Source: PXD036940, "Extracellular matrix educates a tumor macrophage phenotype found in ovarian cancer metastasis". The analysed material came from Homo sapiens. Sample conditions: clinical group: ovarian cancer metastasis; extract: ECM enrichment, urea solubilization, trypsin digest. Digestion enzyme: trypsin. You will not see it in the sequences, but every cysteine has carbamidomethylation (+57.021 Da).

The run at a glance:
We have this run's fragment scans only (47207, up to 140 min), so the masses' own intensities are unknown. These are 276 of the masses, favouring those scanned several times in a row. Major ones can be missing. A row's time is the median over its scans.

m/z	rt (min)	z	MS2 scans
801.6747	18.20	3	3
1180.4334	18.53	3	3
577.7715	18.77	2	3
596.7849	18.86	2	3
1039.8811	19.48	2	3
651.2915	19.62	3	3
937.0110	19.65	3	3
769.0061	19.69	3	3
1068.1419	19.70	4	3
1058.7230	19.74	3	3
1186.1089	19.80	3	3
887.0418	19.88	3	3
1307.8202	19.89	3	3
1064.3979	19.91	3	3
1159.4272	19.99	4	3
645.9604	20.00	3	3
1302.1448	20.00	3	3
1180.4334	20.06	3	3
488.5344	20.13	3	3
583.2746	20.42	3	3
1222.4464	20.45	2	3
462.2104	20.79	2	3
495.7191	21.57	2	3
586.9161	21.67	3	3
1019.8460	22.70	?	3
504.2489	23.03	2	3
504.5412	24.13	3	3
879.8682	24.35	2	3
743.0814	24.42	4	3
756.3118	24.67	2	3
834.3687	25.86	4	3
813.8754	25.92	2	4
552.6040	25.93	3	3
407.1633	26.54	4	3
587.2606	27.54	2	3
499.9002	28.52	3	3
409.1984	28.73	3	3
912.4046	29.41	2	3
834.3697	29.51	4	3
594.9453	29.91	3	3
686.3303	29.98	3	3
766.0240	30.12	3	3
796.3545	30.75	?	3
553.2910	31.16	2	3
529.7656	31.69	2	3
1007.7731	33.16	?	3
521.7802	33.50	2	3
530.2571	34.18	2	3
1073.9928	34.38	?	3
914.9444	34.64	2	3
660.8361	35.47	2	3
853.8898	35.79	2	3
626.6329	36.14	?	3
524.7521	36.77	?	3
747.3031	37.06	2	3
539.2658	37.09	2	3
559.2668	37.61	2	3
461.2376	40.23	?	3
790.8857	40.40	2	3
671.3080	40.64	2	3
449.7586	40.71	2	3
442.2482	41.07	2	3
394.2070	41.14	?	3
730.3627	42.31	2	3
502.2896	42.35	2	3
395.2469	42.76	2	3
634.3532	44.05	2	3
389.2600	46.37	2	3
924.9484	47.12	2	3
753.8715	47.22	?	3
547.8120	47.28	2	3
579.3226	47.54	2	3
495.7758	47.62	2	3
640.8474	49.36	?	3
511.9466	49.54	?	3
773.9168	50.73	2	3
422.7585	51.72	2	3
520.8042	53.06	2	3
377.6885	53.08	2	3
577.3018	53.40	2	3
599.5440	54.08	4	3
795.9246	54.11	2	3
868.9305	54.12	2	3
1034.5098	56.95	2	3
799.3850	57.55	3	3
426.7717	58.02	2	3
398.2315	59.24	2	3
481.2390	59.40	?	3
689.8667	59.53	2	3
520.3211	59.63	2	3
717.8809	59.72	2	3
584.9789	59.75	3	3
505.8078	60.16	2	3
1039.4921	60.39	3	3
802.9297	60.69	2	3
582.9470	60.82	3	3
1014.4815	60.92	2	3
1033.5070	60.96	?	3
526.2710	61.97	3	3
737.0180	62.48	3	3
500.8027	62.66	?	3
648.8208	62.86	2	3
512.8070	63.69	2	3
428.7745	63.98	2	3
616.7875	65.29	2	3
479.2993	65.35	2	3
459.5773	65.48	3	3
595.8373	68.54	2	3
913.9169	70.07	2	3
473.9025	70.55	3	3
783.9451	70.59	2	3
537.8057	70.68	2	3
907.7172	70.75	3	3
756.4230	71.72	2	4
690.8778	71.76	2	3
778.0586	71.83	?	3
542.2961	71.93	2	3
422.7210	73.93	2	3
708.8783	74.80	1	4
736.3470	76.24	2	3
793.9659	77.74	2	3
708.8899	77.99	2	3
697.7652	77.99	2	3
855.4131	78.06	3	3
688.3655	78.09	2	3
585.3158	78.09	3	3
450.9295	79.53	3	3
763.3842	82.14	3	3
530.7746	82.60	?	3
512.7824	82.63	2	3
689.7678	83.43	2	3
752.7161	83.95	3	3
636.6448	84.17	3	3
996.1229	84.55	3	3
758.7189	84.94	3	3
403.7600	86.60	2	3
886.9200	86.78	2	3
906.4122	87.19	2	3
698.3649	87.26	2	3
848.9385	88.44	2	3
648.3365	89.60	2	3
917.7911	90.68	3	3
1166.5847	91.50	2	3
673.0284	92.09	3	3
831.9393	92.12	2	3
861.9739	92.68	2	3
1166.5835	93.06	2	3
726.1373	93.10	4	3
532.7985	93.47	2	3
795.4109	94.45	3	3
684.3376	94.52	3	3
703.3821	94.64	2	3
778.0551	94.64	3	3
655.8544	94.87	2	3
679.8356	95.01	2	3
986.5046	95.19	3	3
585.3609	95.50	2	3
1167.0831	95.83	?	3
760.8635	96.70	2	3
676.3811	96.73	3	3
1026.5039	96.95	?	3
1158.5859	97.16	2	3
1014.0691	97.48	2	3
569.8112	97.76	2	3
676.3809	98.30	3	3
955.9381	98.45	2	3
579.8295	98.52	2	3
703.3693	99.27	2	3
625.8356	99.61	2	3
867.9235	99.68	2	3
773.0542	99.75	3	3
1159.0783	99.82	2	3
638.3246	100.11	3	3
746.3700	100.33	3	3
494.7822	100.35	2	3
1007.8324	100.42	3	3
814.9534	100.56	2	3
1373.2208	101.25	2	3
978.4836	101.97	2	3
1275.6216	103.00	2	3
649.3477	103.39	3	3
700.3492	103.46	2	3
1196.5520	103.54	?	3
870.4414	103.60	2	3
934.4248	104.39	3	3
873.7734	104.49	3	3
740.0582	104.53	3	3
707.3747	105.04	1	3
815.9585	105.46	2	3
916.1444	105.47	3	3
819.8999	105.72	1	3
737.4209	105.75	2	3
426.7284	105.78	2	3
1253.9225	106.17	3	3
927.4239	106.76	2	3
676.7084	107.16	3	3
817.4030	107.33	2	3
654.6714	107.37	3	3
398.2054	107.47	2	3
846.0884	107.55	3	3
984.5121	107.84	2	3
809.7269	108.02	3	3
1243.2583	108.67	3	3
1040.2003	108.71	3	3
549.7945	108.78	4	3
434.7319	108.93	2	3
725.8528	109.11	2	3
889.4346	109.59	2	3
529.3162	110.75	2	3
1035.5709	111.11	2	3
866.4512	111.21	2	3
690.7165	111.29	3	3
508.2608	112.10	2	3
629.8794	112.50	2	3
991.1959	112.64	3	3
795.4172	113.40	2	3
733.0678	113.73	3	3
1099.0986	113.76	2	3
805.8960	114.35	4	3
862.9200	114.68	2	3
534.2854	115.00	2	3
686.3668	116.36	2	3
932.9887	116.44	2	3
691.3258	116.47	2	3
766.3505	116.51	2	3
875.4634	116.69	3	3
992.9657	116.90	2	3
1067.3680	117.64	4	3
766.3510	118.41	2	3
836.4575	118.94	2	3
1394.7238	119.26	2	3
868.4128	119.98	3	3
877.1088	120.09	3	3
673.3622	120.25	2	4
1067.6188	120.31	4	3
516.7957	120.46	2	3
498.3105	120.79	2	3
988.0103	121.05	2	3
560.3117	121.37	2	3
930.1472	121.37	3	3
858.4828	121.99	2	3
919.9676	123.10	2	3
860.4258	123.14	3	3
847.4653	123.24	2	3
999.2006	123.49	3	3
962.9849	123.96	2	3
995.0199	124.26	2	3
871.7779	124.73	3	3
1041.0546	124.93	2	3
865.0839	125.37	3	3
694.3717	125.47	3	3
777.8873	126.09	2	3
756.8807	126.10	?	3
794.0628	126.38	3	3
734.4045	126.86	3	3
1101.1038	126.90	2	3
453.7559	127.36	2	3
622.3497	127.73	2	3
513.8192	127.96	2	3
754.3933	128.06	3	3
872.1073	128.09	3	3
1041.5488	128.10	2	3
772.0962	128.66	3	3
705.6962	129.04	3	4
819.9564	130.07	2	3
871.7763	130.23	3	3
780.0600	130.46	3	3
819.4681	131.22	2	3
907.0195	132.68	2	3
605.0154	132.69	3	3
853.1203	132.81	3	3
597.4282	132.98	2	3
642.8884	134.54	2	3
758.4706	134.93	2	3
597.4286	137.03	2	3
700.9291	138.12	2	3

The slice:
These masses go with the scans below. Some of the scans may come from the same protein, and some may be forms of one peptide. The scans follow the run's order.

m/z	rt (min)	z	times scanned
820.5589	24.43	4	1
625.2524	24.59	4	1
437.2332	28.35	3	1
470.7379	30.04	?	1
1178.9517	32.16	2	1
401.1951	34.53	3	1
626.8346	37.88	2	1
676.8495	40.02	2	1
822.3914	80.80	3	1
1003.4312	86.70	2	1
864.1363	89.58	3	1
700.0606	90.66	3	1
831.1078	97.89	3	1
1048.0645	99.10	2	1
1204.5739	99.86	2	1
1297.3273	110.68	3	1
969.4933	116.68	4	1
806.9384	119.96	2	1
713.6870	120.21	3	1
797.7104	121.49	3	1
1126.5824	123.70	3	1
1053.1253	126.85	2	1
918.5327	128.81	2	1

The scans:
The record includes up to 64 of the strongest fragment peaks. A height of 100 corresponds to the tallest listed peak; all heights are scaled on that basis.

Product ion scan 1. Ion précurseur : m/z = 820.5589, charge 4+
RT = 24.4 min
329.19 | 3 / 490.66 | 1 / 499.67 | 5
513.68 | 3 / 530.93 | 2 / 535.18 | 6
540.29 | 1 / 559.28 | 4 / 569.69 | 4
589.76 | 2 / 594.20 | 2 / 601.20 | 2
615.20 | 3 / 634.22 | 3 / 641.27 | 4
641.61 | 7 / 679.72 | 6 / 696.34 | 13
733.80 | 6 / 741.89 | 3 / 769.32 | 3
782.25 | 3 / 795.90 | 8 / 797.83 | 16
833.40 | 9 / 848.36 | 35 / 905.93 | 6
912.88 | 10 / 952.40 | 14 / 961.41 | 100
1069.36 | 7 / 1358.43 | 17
Match: [+43.0058]-CSCHGHSEACEPETGACQGCQHHTEGPR [highly likely]
Assignments: [(961.41, "y17++"), (848.36, "y15++"), (1358.43, "b11"), (797.83, "y14++"), (952.40, "y17-H2O++"), (696.34, "y6"), (912.88, "y16++"), (833.40, "y7"), (1069.36, "b9"), (641.61, "y17+++ M+1"), (733.80, "y12++"), (535.18, "b9++"), (679.72, "b11++"), (499.67, "b8++"), (559.28, "y5"), (641.27, "y17+++"), (769.32, "y13++"), (782.25, "b6"), (329.19, "y3"), (615.20, "b10++"), (589.76, "y10++"), (490.66, "b8-H2O++")]

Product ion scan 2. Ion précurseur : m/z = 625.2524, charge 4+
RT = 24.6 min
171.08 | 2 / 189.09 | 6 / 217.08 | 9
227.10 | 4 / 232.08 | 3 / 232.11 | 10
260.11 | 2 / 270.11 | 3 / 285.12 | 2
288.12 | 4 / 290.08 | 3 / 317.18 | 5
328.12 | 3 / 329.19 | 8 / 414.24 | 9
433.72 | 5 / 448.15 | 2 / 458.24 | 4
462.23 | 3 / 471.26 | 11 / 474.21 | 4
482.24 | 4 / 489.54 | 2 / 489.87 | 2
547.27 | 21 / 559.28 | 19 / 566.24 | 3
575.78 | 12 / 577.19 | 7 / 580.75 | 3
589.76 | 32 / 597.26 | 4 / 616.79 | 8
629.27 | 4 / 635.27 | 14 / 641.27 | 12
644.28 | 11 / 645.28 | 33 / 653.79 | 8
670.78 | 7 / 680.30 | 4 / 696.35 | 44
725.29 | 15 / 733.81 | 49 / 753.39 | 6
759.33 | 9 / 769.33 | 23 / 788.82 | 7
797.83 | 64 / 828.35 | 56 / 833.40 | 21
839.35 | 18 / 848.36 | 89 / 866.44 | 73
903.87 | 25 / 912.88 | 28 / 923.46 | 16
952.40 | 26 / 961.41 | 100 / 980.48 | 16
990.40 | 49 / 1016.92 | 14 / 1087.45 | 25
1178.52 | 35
Relative to scan 1, the neutral mass is about 781.23 Da lighter. Shared peaks include scan 1's y10++, y12++, y13++, y14++, y15++, y16++, y17++ and y17+++. Moved by the same mass: scan 1's b11 to 577.19 (b5 here).
Match: SEACEPETGACQGCQHHTEGPR [almost certain]
Assignments: [(961.41, "y17++"), (848.36, "y15++"), (797.83, "y14++"), (733.81, "y12++"), (696.35, "y6"), (1178.52, "y10"), (645.28, "y11-NH3++"), (589.76, "y10++"), (912.88, "y16++"), (952.40, "y17-H2O++"), (903.87, "y16-H2O++"), (769.33, "y13++"), (833.40, "y7"), (559.28, "y5"), (839.35, "y15-H2O++"), (725.29, "y12-NH3++"), (1016.92, "y18-H2O++"), (641.27, "y17+++"), (217.08, "b2"), (329.19, "y3"), (653.79, "y11++"), (577.19, "b5"), (189.09, "a2"), (458.24, "y4"), (288.12, "b3"), (227.10, "internal EP"), (290.08, "internal CE"), (580.75, "y10-H2O++"), (232.08, "internal AC"), (270.11, "b3-H2O"), (489.87, "y12+++ M+1"), (448.15, "b4"), (489.54, "y12+++")]

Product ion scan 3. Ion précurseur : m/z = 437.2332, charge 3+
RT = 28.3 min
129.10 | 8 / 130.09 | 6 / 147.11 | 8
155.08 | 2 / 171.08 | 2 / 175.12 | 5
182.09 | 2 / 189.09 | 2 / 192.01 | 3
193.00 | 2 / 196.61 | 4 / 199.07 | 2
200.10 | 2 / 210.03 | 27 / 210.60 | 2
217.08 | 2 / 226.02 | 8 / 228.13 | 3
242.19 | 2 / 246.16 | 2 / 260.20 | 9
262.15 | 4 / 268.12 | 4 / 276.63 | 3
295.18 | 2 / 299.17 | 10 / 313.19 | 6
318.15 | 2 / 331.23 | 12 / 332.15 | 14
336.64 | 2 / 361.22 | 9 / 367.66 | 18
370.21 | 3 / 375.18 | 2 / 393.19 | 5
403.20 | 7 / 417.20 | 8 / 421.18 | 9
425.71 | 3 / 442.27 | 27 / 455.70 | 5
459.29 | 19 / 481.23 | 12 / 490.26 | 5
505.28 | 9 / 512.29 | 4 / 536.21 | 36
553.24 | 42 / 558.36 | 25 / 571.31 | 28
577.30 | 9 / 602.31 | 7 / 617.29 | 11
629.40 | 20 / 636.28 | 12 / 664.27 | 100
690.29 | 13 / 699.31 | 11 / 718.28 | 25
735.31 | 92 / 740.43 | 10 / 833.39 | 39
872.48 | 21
Match: QATHDQAVQALK [almost certain]
Assignments: [(664.27, "b6-NH3"), (735.31, "b7-NH3"), (553.24, "b5"), (833.39, "b8-H2O"), (536.21, "b5-NH3"), (442.27, "y4-NH3"), (558.36, "y5"), (872.48, "y8"), (629.40, "y6"), (459.29, "y4"), (367.66, "b7-H2O++"), (332.15, "b6-H2O++"), (331.23, "y3"), (481.23, "b9-H2O++"), (740.43, "y7-NH3"), (299.17, "internal QAV"), (421.18, "b4-NH3"), (505.28, "y9++"), (260.20, "y2"), (129.10, "y1-H2O"), (417.20, "b8-H2O++"), (147.11, "y1"), (313.19, "internal QAL"), (130.09, "y1-NH3"), (268.12, "b5-H2O++"), (370.21, "internal AVQA"), (228.13, "internal VQ"), (200.10, "b2"), (182.09, "b2-H2O"), (210.60, "b4-H2O++"), (242.19, "y2-H2O")]

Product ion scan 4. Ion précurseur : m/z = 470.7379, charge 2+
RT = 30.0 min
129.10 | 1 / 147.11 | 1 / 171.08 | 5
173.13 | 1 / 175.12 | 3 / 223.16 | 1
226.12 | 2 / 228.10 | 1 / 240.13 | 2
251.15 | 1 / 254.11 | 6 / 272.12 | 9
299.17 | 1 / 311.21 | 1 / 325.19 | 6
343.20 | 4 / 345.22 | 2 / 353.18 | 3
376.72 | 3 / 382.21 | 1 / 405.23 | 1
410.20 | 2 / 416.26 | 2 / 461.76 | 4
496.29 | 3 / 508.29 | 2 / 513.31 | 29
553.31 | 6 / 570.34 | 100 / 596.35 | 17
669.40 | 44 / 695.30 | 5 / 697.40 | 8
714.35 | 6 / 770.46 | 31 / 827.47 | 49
Match: IHM[+15.9949]DGVPR [more likely than not]; ENTHNGLR [less likely]
Different peptides fit this precursor.
Assignments (best match): [(175.12, "y1"), (251.15, "b2"), (223.16, "a2")]

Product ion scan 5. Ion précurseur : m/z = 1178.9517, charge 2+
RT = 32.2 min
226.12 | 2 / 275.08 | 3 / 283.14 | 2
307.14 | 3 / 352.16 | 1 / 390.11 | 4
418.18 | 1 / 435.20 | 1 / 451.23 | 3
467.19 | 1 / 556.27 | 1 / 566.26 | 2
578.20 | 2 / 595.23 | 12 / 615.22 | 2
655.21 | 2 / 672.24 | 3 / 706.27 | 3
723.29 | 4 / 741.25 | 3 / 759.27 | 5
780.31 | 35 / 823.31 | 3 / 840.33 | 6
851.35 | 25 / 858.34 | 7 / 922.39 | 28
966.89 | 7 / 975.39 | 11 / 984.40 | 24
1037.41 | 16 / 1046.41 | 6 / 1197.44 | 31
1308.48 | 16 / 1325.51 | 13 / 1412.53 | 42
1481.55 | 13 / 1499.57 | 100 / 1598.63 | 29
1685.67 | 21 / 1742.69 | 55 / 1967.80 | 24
Match: NCDPQGSVSSQCDAAGQCQCK [almost certain]
Assignments: [(1499.57, "y13"), (1742.69, "y16"), (1412.53, "y12"), (780.31, "y6"), (1197.44, "y10"), (1598.63, "y14"), (922.39, "y8"), (851.35, "y7"), (984.40, "y18++"), (1967.80, "y18"), (1685.67, "y15"), (1308.48, "y11-NH3"), (1037.41, "y9"), (1325.51, "y11"), (1481.55, "y13-H2O"), (595.23, "y4"), (975.39, "y18-H2O++"), (858.34, "b8"), (840.33, "b8-H2O"), (759.27, "b7"), (723.29, "y5"), (390.11, "b3"), (706.27, "y5-NH3"), (672.24, "b6"), (307.14, "y2"), (275.08, "b2"), (615.22, "b5"), (578.20, "y4-NH3"), (226.12, "internal PQ"), (283.14, "internal PQG"), (655.21, "b6-NH3"), (418.18, "y3-NH3"), (435.20, "y3"), (556.27, "internal PQGSVS")]

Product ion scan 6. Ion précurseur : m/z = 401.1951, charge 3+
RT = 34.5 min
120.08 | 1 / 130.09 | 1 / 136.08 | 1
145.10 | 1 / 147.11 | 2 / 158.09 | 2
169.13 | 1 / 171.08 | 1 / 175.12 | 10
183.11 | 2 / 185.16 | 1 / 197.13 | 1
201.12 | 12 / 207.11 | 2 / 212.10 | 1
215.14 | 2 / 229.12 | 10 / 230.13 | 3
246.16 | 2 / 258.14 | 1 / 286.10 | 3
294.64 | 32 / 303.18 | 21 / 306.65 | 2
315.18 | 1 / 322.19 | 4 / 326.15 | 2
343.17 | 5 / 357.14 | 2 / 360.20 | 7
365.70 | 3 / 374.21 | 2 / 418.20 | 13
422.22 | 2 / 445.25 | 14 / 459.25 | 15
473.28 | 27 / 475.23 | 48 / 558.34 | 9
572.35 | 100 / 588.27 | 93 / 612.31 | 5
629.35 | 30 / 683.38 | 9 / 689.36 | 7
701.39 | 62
Match: GMPGQTGPKGDR isolated at M+1 [about even]; GMPGQ[+0.9840]TGPKGDR [less likely]
Deamidation and a 13C precursor both add about 1 Da.
Assignments (best match): [(629.35, "y6"), (175.12, "y1"), (612.31, "y6-NH3"), (365.70, "y7++"), (158.09, "y1-NH3"), (306.65, "y6-NH3++"), (315.18, "y6++")]

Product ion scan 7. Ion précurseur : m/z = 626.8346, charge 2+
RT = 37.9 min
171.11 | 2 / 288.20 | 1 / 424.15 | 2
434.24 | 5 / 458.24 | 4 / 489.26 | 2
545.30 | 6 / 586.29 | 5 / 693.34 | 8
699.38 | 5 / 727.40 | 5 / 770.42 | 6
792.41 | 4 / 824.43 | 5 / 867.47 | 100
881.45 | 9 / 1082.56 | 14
Match: VASQPALQGPER [almost certain]
Assignments: [(867.47, "y8"), (1082.56, "y10"), (770.42, "y7"), (699.38, "y6"), (586.29, "y5"), (434.24, "y8++"), (458.24, "y4"), (489.26, "y9-H2O++"), (171.11, "b2")]

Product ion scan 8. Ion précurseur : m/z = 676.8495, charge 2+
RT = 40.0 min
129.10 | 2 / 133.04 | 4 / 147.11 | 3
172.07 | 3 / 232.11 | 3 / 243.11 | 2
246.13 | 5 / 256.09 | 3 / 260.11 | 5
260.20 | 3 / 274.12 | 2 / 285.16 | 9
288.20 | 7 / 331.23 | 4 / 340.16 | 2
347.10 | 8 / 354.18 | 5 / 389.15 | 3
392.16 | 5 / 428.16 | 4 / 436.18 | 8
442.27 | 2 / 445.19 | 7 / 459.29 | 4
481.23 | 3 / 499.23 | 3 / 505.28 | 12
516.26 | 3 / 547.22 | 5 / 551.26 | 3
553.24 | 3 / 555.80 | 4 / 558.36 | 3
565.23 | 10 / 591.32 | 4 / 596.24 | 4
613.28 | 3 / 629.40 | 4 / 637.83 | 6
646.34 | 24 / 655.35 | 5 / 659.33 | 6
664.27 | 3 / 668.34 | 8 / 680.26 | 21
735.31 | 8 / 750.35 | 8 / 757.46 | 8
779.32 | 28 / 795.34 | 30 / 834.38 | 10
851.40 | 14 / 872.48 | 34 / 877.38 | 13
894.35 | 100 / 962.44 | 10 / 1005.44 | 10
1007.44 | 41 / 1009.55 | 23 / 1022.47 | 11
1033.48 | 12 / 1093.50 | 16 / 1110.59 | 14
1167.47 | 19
Relative to scan 3, this peptide measures about 43.01 Da heavier. Shared peaks include scan 3's y1, y2, y3, y4, y5, y6, y8 and y9++. Shifted by that mass: scan 3's b2 to 243.11, b5 to 596.24.
Match: [+43.0058]-QATHDQAVQALK [highly likely]
Assignments: [(872.48, "y8"), (795.34, "b7"), (1009.55, "y9"), (1093.50, "b10"), (1110.59, "y10"), (877.38, "b8-NH3"), (505.28, "y9++"), (1022.47, "b9"), (1005.44, "b9-NH3"), (757.46, "y7"), (668.34, "prec-NH3++"), (629.40, "y6"), (591.32, "y11++"), (555.80, "y10++"), (459.29, "y4"), (596.24, "b5"), (331.23, "y3"), (172.07, "b1"), (260.20, "y2"), (558.36, "y5"), (147.11, "y1"), (243.11, "b2"), (442.27, "y4-NH3"), (129.10, "y1-H2O")]

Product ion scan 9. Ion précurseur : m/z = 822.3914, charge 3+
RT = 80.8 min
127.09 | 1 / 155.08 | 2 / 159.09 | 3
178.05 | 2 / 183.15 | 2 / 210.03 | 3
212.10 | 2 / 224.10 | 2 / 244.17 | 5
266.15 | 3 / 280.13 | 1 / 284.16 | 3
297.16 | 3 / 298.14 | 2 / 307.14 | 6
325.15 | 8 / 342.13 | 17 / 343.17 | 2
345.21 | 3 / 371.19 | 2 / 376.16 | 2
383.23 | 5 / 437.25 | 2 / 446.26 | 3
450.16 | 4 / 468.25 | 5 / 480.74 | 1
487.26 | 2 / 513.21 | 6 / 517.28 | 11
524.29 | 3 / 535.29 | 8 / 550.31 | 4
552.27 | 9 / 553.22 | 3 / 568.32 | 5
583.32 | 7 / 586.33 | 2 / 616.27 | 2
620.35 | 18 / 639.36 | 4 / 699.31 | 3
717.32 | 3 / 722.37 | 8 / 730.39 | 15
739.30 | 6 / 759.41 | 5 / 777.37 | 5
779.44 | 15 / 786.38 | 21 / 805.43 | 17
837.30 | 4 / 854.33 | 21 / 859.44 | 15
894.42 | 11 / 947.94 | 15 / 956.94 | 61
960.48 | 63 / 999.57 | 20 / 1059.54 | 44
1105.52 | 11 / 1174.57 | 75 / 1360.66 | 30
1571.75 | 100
Match: GPSTPLPEDPNWN[+0.9840]VTEFHTTPK [highly likely]
Assignments: [(1571.75, "y13"), (1174.57, "y10"), (960.48, "y8"), (956.94, "y16++"), (1059.54, "y9"), (1360.66, "y11"), (786.38, "y13++"), (342.13, "internal PED"), (730.39, "y6"), (947.94, "y16-H2O++"), (859.44, "y7"), (1105.52, "b11"), (894.42, "b9"), (552.27, "internal PLPED"), (535.29, "b6-H2O"), (325.15, "b4-H2O"), (583.32, "y5"), (513.21, "internal DPNW"), (739.30, "internal PEDPNW"), (777.37, "y13-H2O++"), (244.17, "y2"), (345.21, "y3"), (446.26, "y4"), (553.22, "internal PEDPN"), (159.09, "immonium W"), (224.10, "b3-H2O"), (212.10, "internal PN"), (155.08, "b2"), (480.74, "y8++"), (127.09, "a2")]

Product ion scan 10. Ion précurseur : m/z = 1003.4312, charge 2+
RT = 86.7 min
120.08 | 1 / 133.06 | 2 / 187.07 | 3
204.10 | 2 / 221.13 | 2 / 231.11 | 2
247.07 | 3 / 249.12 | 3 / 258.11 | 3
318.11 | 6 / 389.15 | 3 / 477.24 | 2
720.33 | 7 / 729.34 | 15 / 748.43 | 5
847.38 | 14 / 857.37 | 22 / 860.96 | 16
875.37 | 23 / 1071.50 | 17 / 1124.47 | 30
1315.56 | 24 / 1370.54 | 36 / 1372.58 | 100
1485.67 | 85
Match: FTLDCTHPVEDGIMDAAN [almost certain]
Assignments: [(1372.58, "b12"), (1485.67, "b13"), (1315.56, "b11"), (875.37, "b7"), (857.37, "b7-H2O"), (1071.50, "b9"), (847.38, "a7"), (318.11, "internal MDA"), (247.07, "internal MD"), (187.07, "y2-NH3"), (389.15, "internal LDC"), (249.12, "b2"), (258.11, "y3-NH3"), (477.24, "b4"), (204.10, "y2"), (133.06, "y1"), (221.13, "a2"), (231.11, "b2-H2O"), (120.08, "immonium F")]

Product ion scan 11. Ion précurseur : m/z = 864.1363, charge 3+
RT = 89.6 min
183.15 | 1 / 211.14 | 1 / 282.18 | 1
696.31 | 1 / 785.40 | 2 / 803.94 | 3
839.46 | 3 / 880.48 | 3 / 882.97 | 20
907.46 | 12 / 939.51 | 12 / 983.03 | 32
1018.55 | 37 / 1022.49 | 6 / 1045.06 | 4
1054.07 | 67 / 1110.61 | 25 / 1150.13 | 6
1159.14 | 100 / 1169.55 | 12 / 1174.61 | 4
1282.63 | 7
Match: SSVPLAASISAVSLEVAQPGPSNRPR [highly likely]
Assignments: [(1159.14, "y23++"), (1054.07, "y21++"), (1018.55, "y20++"), (983.03, "y19++"), (1110.61, "y22++"), (882.97, "y17++"), (939.51, "y18++"), (1150.13, "y23-H2O++"), (1045.06, "y21-H2O++"), (880.48, "y8"), (839.46, "y16++"), (803.94, "y15++"), (282.18, "internal PLA"), (183.15, "internal PL-CO"), (211.14, "internal PL")]

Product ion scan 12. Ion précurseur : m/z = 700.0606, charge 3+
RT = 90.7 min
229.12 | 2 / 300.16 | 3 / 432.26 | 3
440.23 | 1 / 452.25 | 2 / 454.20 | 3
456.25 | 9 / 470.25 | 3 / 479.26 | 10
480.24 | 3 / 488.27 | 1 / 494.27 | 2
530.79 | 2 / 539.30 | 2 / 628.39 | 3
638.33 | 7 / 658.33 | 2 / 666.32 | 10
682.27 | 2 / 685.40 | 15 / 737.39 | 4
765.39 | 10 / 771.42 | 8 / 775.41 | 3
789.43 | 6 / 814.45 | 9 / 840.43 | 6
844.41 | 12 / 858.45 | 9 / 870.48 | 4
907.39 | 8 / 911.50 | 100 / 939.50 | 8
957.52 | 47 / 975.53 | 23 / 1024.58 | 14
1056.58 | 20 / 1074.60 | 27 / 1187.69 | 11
Match: LSVHGPPTVSVLPEGPVWVK [highly likely]
Assignments: [(911.50, "y8"), (957.52, "b10-H2O"), (1074.60, "b11"), (975.53, "b10"), (1056.58, "b11-H2O"), (685.40, "y6"), (1024.58, "y9"), (1187.69, "b12"), (479.26, "b10-H2O++"), (666.32, "internal PEGPVW"), (456.25, "y8++"), (814.45, "y7"), (771.42, "b8-H2O"), (789.43, "b8"), (870.48, "b9-H2O"), (628.39, "y5"), (432.26, "y3"), (480.24, "internal PEGPV"), (494.27, "b5"), (488.27, "b10++"), (440.23, "internal GPVW")]

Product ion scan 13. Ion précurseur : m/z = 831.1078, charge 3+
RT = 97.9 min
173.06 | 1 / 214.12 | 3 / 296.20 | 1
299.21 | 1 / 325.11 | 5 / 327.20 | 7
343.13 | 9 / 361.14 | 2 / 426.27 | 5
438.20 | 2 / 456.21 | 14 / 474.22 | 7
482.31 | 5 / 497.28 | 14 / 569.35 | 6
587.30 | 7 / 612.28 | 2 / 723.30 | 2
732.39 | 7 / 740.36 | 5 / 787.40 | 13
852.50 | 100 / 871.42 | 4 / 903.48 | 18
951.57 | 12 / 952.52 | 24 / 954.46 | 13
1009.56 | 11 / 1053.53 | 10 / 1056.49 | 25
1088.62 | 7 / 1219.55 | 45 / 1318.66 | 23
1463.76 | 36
Match: [+43.0058]-ETSLIVTIQGSGSSHVPSVSPPIR [highly likely]
Assignments: [(852.50, "y8"), (1463.76, "y15"), (903.48, "y18++"), (456.21, "b4-H2O"), (951.57, "y9"), (1009.56, "y20++"), (343.13, "b3-H2O"), (474.22, "b4"), (1088.62, "y10"), (732.39, "y15++"), (587.30, "b5"), (569.35, "y5"), (482.31, "y4"), (361.14, "b3"), (173.06, "b1")]

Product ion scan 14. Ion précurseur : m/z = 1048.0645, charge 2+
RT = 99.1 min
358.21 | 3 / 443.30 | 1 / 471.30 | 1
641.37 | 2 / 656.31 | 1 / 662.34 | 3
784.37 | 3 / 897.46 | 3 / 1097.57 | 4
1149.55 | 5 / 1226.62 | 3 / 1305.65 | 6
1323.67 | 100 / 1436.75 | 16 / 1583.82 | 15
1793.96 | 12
Match: TSIPIFLPEVTIGAHQTDR [almost certain]
Assignments: [(1323.67, "y12"), (1436.75, "y13"), (1583.82, "y14"), (1793.96, "y16"), (1305.65, "y12-H2O"), (1097.57, "y10"), (784.37, "y7"), (1226.62, "y11"), (358.21, "internal PIF"), (897.46, "y8"), (662.34, "y12++"), (641.37, "b6-H2O"), (471.30, "internal IPIF"), (656.31, "y5")]

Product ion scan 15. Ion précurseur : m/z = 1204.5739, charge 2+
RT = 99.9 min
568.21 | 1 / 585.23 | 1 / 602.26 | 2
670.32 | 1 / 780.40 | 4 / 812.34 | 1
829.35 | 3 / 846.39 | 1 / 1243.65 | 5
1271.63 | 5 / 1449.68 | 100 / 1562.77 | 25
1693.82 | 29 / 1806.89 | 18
Match: LENNMLMLPSVRPQDAGTYVC [about even]
Assignments: [(1449.68, "y13"), (1693.82, "y15"), (1562.77, "y14"), (1806.89, "y16"), (829.35, "b7-NH3"), (602.26, "b5"), (585.23, "b5-NH3"), (846.39, "b7")]

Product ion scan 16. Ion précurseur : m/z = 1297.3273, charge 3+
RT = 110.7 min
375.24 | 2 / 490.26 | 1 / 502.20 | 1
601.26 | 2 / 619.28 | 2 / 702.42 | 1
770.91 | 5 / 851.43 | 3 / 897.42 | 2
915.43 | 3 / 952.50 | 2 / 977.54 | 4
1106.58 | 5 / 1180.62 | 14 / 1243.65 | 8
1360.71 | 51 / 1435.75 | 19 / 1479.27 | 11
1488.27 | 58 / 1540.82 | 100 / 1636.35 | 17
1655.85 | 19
Match: GVN[+0.9840]VTM[+15.9949]PAQPGTPPLSSTQLQIDPSLHEFQLVDLSR [more likely than not]
Assignments: [(1540.82, "y13"), (1488.27, "y27++"), (1360.71, "y24++"), (1655.85, "y14"), (1636.35, "y30++"), (1479.27, "y27-H2O++"), (1243.65, "y10"), (770.91, "y13++"), (1106.58, "y9"), (977.54, "y8"), (915.43, "b9"), (851.43, "b9-CH4SO"), (619.28, "b6"), (601.26, "b6-H2O"), (897.42, "b9-H2O"), (375.24, "y3"), (702.42, "y6"), (490.26, "y4")]

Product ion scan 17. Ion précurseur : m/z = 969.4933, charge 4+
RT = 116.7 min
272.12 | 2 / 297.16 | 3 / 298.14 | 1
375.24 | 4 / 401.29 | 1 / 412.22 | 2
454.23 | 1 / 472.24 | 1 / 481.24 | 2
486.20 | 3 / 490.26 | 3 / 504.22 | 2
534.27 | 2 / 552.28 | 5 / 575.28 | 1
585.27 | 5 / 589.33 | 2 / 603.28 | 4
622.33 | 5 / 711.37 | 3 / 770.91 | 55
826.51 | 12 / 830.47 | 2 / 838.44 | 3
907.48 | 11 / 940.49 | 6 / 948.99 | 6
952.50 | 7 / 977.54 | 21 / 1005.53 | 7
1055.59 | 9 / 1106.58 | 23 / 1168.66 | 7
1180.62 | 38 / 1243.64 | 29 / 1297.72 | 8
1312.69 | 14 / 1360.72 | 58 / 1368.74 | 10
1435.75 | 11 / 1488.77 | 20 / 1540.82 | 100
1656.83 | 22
Match: GVN[+0.9840]VTMPAQPGTPPLSSTQLQIDPSLHEFQLVDLSR isolated at M+1 [highly likely]
Assignments: [(1540.82, "y13"), (1360.72, "y24++"), (770.91, "y13++"), (1243.64, "y10"), (1106.58, "y9"), (977.54, "y8"), (907.48, "y24+++"), (1005.53, "y17++"), (948.99, "y16++"), (940.49, "y16-NH3++"), (622.33, "y10++"), (552.28, "internal PAQPGT"), (585.27, "b6-H2O"), (603.28, "b6"), (375.24, "y3"), (490.26, "y4"), (297.16, "internal PAQ"), (589.33, "y5"), (272.12, "b3"), (830.47, "y7"), (472.24, "b5"), (575.28, "a6"), (454.23, "b5-H2O")]

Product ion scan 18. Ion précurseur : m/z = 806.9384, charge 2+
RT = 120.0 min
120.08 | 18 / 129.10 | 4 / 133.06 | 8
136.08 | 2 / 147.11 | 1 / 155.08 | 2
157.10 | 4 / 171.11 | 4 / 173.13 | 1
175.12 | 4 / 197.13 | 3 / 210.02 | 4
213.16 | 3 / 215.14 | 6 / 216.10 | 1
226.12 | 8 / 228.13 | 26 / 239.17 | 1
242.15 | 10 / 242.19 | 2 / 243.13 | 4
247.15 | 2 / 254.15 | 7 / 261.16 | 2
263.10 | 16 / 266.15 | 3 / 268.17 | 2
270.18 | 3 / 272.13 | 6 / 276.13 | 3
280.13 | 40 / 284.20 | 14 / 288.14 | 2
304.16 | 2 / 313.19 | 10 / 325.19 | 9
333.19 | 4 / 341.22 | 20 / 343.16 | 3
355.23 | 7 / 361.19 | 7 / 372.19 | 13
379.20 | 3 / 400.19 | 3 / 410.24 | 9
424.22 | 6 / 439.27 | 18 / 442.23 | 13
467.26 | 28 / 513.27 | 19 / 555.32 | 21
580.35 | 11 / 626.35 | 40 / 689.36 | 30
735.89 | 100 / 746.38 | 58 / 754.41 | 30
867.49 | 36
Match: GLIAEAAQLGPVGGVFN [almost certain]
Assignments: [(746.38, "y8"), (280.13, "y2"), (626.35, "b7"), (867.49, "b9"), (754.41, "b8"), (689.36, "y7"), (555.32, "b6"), (120.08, "immonium F"), (263.10, "y2-NH3"), (284.20, "b3"), (313.19, "internal AQL"), (242.15, "internal QL"), (410.24, "internal PVGGV"), (133.06, "y1"), (361.19, "y3-H2O"), (355.23, "b4"), (254.15, "internal GPV"), (272.13, "internal AEA"), (129.10, "internal VG-CO"), (157.10, "internal VG"), (171.11, "b2"), (400.19, "internal EAAQ"), (197.13, "internal PV"), (379.20, "y3"), (343.16, "internal AEAA"), (304.16, "internal GVF"), (155.08, "internal GP"), (268.17, "internal LGP"), (247.15, "internal VF")]

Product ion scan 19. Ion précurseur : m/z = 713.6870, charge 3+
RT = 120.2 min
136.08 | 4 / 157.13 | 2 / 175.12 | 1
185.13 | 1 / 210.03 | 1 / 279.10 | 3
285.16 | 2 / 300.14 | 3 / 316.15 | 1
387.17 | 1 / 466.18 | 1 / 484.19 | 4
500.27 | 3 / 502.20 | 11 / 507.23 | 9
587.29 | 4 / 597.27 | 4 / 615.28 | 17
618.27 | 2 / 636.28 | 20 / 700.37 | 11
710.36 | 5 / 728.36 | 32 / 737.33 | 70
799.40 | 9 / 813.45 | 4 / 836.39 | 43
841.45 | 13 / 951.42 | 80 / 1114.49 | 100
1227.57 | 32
Match: ALPMASDLLLYDVTENSMR [almost certain]
Assignments: [(1114.49, "y9"), (951.42, "y8"), (737.33, "y6"), (836.39, "y7"), (1227.57, "y10"), (636.28, "y5"), (615.28, "internal PMASDL"), (502.20, "internal PMASD"), (507.23, "y4"), (799.40, "b8"), (136.08, "immonium Y"), (279.10, "internal YD"), (300.14, "internal PMA"), (618.27, "y5-H2O"), (157.13, "a2"), (387.17, "internal PMAS"), (316.15, "internal SDL"), (175.12, "y1"), (185.13, "b2")]

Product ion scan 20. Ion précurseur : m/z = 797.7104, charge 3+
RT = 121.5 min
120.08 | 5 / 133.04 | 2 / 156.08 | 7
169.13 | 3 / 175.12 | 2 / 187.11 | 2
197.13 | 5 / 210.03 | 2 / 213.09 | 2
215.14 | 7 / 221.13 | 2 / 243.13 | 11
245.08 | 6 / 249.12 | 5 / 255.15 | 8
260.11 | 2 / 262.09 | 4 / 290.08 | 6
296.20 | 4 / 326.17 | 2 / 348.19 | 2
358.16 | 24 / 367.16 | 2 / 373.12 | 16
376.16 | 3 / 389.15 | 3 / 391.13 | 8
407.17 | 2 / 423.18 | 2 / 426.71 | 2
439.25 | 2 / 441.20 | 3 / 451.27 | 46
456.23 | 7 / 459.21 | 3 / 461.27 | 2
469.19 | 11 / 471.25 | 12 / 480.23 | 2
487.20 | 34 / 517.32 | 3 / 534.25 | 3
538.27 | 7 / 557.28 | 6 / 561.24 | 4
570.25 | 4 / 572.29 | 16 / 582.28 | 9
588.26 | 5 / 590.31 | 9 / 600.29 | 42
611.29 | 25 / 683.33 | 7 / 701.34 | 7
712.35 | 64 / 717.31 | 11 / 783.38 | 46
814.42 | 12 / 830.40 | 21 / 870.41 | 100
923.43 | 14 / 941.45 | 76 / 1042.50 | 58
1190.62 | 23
Match: IEDELITFVCETASATCPVVH [almost certain]
Assignments: [(870.41, "y8"), (941.45, "y9"), (712.35, "y6"), (1042.50, "y10"), (451.27, "y4"), (783.38, "y7"), (600.29, "b5"), (487.20, "b4"), (611.29, "y5"), (358.16, "b3"), (572.29, "a5"), (373.12, "internal CET-H2O"), (923.43, "y9-H2O"), (814.42, "b7"), (471.25, "internal DELI"), (243.13, "b2"), (469.19, "b4-H2O"), (582.28, "b5-H2O"), (255.15, "y2"), (391.13, "internal CET"), (456.23, "internal CPVV"), (215.14, "a2"), (156.08, "y1"), (290.08, "internal CE"), (245.08, "internal ED"), (249.12, "internal TF"), (197.13, "internal PV"), (120.08, "immonium F"), (262.09, "internal TC"), (296.20, "internal PVV"), (459.21, "a4"), (389.15, "internal VCE"), (169.13, "internal PV-CO"), (426.71, "y8-H2O++"), (348.19, "internal TFV"), (260.11, "internal VC"), (407.17, "internal FVC"), (133.04, "immonium C(cam)"), (221.13, "internal TF-CO"), (461.27, "internal ITFV")]

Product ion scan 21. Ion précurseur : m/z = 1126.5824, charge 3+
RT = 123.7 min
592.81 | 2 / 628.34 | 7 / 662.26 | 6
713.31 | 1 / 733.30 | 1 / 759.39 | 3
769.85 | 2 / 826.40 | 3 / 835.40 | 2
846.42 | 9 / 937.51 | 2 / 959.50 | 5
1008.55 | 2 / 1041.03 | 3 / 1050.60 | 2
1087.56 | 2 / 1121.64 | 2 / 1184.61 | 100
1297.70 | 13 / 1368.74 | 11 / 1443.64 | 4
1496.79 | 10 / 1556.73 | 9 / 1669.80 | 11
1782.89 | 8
Match: [+43.0058]-CTATNAAGTTQSHVLLLVQALPQISMPQEVR [more likely than not]
Assignments: [(1184.61, "y10"), (1297.70, "y11"), (1669.80, "b16"), (1368.74, "y12"), (1496.79, "y13"), (1556.73, "b15"), (846.42, "y7"), (1782.89, "b17"), (628.34, "y5"), (662.26, "b6"), (959.50, "y8"), (1443.64, "b14"), (759.39, "y6"), (1041.03, "b20++"), (826.40, "b16-H2O++"), (835.40, "b16++"), (592.81, "y10++"), (1087.56, "y9"), (769.85, "b15-H2O++"), (713.31, "b14-H2O++"), (733.30, "b7")]

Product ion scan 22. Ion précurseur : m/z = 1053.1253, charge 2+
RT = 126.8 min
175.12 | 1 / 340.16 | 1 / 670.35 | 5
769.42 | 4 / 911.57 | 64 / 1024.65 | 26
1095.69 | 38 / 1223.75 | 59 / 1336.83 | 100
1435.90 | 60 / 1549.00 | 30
Match: AQASAQLVIQALPSVLINIR [highly likely]
Assignments: [(1336.83, "y12"), (911.57, "y8"), (1435.90, "y13"), (1223.75, "y11"), (1095.69, "y10"), (1549.00, "y14"), (1024.65, "y9"), (670.35, "b7"), (769.42, "b8"), (175.12, "y1"), (340.16, "b4-H2O")]

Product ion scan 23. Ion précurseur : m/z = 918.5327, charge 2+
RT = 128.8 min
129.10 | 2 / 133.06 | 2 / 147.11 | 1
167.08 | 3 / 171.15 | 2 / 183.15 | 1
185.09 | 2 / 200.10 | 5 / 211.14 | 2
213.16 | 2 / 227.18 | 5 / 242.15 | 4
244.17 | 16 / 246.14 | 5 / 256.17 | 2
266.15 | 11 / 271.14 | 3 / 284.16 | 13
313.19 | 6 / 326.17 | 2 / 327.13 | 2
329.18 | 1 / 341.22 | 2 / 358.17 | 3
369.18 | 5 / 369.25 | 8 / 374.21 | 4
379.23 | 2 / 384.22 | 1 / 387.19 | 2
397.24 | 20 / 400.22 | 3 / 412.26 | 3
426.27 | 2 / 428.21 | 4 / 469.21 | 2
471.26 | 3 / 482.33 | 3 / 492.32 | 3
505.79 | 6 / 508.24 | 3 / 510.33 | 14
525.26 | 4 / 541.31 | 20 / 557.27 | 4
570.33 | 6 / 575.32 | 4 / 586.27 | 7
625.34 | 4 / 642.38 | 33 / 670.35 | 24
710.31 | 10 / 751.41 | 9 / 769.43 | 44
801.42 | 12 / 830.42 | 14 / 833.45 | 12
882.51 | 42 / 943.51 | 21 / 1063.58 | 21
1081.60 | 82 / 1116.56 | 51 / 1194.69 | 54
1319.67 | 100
Compared with scan 22, the neutral mass is about 269.19 Da lighter. Shared peaks include that scan's b7 and b8. Moved by the same mass: scan 22's y8 to 642.38 (y6 here).
Match: AQASAQLVIQALPSVLIN [almost certain]
Assignments: [(1081.60, "b11"), (1194.69, "b12"), (769.43, "b8"), (882.51, "b9"), (642.38, "y6"), (670.35, "b7"), (1063.58, "b11-H2O"), (397.24, "internal LPSV"), (510.33, "internal PSVLI"), (284.16, "internal PSV"), (266.15, "internal PSV-H2O"), (751.41, "b8-H2O"), (313.19, "internal AQL"), (246.14, "y2"), (200.10, "b2"), (227.18, "internal LI"), (242.15, "internal QL"), (557.27, "b6"), (167.08, "internal PS-H2O"), (412.26, "internal AQLV"), (271.14, "b3"), (400.22, "internal SAQL"), (358.17, "b4"), (185.09, "internal PS"), (426.27, "internal IQAL"), (341.22, "y3-H2O"), (211.14, "internal LP"), (133.06, "y1"), (213.16, "internal LV"), (183.15, "internal LP-CO")]

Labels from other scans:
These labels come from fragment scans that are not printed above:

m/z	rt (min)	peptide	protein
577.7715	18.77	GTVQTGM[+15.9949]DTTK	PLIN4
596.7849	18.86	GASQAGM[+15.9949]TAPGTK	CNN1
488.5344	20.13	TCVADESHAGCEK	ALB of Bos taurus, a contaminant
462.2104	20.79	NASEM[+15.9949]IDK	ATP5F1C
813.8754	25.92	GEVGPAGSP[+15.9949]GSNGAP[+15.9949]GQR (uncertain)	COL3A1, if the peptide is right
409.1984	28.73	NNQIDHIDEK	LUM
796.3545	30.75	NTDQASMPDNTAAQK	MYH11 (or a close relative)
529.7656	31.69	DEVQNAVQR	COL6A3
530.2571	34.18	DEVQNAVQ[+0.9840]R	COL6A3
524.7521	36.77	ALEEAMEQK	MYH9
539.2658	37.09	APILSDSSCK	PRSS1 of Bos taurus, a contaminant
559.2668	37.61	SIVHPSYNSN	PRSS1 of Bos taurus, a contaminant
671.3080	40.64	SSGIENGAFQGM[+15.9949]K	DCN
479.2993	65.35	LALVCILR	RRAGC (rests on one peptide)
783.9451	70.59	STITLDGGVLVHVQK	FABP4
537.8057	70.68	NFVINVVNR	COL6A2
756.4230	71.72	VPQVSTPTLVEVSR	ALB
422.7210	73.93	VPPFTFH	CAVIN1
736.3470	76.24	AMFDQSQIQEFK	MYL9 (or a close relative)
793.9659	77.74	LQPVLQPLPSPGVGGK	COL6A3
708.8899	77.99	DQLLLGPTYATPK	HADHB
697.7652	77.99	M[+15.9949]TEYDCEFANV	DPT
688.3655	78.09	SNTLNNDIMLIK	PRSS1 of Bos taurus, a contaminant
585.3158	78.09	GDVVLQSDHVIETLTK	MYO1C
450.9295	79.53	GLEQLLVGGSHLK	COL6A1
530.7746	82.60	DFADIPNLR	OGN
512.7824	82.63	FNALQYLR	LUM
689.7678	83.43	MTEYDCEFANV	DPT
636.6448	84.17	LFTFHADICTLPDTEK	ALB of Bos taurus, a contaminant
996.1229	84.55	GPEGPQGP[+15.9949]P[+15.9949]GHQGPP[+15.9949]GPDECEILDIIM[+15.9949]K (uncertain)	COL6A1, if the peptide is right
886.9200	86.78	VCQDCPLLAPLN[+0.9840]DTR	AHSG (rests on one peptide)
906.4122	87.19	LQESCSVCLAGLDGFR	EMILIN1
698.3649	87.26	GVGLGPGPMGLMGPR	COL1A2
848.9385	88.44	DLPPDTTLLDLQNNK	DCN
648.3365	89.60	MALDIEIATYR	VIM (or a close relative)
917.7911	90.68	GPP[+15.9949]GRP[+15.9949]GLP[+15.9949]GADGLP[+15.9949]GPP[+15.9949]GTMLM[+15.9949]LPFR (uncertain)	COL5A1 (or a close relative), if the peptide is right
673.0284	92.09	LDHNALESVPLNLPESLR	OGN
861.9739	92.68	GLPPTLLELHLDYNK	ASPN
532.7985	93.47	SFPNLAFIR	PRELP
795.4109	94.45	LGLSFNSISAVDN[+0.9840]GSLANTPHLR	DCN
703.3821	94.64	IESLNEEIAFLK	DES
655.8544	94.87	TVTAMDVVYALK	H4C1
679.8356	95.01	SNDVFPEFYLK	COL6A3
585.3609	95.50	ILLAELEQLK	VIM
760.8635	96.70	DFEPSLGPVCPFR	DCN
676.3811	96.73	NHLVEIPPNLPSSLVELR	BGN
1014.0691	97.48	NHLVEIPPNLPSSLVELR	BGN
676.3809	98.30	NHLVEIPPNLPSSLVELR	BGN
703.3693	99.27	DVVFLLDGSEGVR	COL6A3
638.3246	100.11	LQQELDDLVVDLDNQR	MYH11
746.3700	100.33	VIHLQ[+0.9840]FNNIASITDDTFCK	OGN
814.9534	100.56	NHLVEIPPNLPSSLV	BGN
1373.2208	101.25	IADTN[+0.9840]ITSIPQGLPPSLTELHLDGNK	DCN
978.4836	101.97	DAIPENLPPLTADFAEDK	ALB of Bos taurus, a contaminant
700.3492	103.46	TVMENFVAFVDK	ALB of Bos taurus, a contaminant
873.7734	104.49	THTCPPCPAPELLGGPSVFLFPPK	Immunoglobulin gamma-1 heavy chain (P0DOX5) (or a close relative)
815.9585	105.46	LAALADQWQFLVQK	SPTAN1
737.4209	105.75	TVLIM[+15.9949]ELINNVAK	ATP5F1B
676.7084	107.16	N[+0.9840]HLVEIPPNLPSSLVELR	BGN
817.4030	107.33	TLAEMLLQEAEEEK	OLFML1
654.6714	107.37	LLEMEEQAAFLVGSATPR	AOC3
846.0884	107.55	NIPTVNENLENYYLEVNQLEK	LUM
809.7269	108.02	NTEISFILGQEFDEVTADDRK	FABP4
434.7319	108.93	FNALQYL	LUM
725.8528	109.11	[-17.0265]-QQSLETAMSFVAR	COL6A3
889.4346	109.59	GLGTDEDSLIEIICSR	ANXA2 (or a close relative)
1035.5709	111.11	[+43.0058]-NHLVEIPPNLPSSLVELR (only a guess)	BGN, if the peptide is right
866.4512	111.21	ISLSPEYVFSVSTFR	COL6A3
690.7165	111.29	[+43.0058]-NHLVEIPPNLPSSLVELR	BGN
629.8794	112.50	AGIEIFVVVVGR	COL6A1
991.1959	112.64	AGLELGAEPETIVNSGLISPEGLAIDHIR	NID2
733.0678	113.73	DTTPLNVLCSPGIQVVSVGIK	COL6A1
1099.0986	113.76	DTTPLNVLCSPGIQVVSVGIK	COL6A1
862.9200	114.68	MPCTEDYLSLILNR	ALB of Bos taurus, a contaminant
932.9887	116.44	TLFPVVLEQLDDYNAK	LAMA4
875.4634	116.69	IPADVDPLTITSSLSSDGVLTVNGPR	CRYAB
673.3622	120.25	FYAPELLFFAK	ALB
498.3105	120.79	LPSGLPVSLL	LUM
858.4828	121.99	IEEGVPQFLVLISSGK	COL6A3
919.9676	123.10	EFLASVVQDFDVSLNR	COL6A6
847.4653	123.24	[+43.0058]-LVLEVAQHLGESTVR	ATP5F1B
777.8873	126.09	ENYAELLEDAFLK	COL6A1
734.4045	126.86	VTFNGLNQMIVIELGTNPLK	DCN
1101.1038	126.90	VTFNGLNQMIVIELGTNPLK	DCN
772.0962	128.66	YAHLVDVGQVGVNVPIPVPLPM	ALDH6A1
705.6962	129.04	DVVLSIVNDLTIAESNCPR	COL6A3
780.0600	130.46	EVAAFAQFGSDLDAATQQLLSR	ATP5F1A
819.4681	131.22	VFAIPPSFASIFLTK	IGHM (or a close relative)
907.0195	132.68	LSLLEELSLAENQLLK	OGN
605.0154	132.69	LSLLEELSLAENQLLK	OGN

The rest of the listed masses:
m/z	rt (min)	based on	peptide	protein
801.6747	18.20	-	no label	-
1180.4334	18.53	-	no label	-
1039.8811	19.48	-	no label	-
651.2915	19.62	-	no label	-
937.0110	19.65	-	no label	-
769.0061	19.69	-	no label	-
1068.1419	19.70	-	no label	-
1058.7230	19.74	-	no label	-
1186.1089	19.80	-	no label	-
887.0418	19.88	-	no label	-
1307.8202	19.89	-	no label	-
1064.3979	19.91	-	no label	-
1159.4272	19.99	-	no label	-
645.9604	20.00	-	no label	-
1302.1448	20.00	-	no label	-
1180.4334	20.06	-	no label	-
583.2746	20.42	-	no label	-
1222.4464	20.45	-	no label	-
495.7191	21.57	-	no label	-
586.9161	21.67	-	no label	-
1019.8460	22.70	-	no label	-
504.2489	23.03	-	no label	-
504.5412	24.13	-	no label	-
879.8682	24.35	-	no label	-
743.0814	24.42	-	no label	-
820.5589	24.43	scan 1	[+43.0058]-CSCHGHSEACEPETGACQGCQHHTEGPR	HSPG2
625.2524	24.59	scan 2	SEACEPETGACQGCQHHTEGPR	HSPG2
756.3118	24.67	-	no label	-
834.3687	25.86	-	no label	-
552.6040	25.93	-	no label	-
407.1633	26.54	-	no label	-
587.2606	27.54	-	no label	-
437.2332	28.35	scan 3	QATHDQAVQALK	SNTB2
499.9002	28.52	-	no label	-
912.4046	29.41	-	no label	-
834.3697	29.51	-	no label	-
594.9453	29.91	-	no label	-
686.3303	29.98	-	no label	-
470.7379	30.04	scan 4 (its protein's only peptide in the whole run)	IHM[+15.9949]DGVPR (uncertain)	SH3RF2, if the peptide is right (rests on one peptide)
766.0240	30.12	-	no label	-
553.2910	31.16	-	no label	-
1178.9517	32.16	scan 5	NCDPQGSVSSQCDAAGQCQCK	HSPG2
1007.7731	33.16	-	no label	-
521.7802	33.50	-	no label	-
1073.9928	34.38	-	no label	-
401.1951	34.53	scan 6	GMPGQTGPKGDR isolated at M+1 (only a guess)	COL5A1, if the peptide is right
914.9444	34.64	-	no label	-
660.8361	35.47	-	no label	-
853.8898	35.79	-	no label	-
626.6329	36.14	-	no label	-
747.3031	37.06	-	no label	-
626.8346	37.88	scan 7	VASQPALQGPER	HSPG2
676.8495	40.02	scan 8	[+43.0058]-QATHDQAVQALK	SNTB2
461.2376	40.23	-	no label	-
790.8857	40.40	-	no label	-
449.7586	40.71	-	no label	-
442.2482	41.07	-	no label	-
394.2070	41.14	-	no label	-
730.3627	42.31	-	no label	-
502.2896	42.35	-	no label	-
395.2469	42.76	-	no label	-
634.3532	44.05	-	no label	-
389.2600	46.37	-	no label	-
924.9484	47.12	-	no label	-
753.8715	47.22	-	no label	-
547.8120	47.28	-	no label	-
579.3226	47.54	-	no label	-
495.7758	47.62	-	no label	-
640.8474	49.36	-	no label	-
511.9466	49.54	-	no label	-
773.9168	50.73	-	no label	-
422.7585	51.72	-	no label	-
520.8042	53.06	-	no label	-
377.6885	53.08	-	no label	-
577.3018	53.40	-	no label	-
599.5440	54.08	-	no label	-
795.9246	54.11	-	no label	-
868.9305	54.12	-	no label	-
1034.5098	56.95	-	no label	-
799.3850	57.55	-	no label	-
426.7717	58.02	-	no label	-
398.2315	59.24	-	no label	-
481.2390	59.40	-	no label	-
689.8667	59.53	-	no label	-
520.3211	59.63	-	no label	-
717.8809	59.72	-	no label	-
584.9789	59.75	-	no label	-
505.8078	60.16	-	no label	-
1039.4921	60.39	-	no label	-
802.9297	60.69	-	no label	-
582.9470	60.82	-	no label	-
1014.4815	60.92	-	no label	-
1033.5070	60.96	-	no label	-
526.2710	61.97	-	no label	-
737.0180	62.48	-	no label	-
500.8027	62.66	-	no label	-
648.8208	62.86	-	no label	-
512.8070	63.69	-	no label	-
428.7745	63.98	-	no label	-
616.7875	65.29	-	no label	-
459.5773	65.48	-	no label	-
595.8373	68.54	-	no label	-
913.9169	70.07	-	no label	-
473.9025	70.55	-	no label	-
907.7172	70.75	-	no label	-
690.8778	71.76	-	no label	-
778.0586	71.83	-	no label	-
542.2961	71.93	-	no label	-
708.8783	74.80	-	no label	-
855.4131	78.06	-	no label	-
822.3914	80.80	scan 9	GPSTPLPEDPNWN[+0.9840]VTEFHTTPK	ANPEP
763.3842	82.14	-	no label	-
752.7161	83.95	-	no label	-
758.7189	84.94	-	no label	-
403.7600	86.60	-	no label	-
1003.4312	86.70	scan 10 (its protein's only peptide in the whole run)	FTLDCTHPVEDGIMDAAN	RPL22 (rests on one peptide)
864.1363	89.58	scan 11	SSVPLAASISAVSLEVAQPGPSNRPR	HSPG2
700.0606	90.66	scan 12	LSVHGPPTVSVLPEGPVWVK	HSPG2
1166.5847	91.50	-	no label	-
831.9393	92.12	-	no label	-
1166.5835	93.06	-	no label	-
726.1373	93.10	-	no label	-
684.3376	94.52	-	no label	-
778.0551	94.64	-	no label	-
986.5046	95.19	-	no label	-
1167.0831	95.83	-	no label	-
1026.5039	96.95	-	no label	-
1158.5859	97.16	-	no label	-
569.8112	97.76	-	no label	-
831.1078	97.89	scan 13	[+43.0058]-ETSLIVTIQGSGSSHVPSVSPPIR	HSPG2
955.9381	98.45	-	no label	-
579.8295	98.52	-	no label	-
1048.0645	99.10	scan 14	TSIPIFLPEVTIGAHQTDR	NDUFA10
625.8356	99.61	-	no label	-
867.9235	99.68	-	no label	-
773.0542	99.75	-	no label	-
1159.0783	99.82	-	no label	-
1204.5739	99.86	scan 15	LENNMLMLPSVRPQDAGTYVC (uncertain)	HSPG2, if the peptide is right
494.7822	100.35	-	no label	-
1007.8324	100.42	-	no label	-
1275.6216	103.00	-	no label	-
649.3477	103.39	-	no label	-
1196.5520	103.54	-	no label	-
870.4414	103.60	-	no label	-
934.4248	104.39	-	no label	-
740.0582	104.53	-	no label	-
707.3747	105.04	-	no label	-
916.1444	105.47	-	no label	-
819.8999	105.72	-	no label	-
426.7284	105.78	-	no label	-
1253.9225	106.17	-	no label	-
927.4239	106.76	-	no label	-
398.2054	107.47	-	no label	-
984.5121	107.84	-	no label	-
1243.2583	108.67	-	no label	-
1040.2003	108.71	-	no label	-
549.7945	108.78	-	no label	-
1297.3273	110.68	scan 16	GVN[+0.9840]VTM[+15.9949]PAQPGTPPLSSTQLQIDPSLHEFQLVDLSR (uncertain)	HSPG2, if the peptide is right
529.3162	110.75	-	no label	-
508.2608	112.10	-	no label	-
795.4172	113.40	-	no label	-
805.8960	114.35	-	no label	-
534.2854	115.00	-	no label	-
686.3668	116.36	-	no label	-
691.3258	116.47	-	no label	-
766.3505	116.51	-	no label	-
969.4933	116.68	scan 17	GVN[+0.9840]VTMPAQPGTPPLSSTQLQIDPSLHEFQLVDLSR isolated at M+1	HSPG2
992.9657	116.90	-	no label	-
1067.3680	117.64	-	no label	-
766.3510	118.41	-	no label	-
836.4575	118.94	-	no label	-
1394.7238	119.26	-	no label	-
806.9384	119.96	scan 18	GLIAEAAQLGPVGGVFN	FASN
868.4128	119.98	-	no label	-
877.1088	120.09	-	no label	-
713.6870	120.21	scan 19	ALPMASDLLLYDVTENSMR	COL14A1
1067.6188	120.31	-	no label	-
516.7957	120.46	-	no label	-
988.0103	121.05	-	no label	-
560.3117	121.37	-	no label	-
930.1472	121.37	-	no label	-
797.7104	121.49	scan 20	IEDELITFVCETASATCPVVH	COL14A1
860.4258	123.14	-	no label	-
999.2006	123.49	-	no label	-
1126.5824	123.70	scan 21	[+43.0058]-CTATNAAGTTQSHVLLLVQALPQISMPQEVR (uncertain)	HSPG2, if the peptide is right
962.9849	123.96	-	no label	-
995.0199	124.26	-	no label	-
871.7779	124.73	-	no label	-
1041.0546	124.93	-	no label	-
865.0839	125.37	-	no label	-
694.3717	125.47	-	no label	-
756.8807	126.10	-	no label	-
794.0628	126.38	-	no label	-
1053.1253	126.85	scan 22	AQASAQLVIQALPSVLINIR	HSPG2
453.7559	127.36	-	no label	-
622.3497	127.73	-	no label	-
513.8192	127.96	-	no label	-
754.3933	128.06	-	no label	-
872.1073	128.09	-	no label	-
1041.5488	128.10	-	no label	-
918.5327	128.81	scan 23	AQASAQLVIQALPSVLIN	HSPG2
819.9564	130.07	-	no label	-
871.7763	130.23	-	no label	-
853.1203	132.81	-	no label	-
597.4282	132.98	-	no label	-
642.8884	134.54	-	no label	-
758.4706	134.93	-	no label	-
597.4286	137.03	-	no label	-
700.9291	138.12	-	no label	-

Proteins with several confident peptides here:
- Scans 1, 2, 5, 7, 11, 12, 13, 17, 22 and 23: 10 peptides of Basement membrane-specific heparan sulfate proteoglycan core protein (HSPG2, P98160). These scans cover residues 552-587, 1159-1186, 1276-1296, 1445-1456, 1498-1523, 2610-2633, 3106-3125 and 3475-3494 of its 4391 residues. Scans 15, 16 and 21 may belong here too.
- Scans 19 and 20: 2 peptides of Collagen alpha-1(XIV) chain (COL14A1, Q05707). These scans cover residues 442-460 and 1201-1221 of its 1796 residues.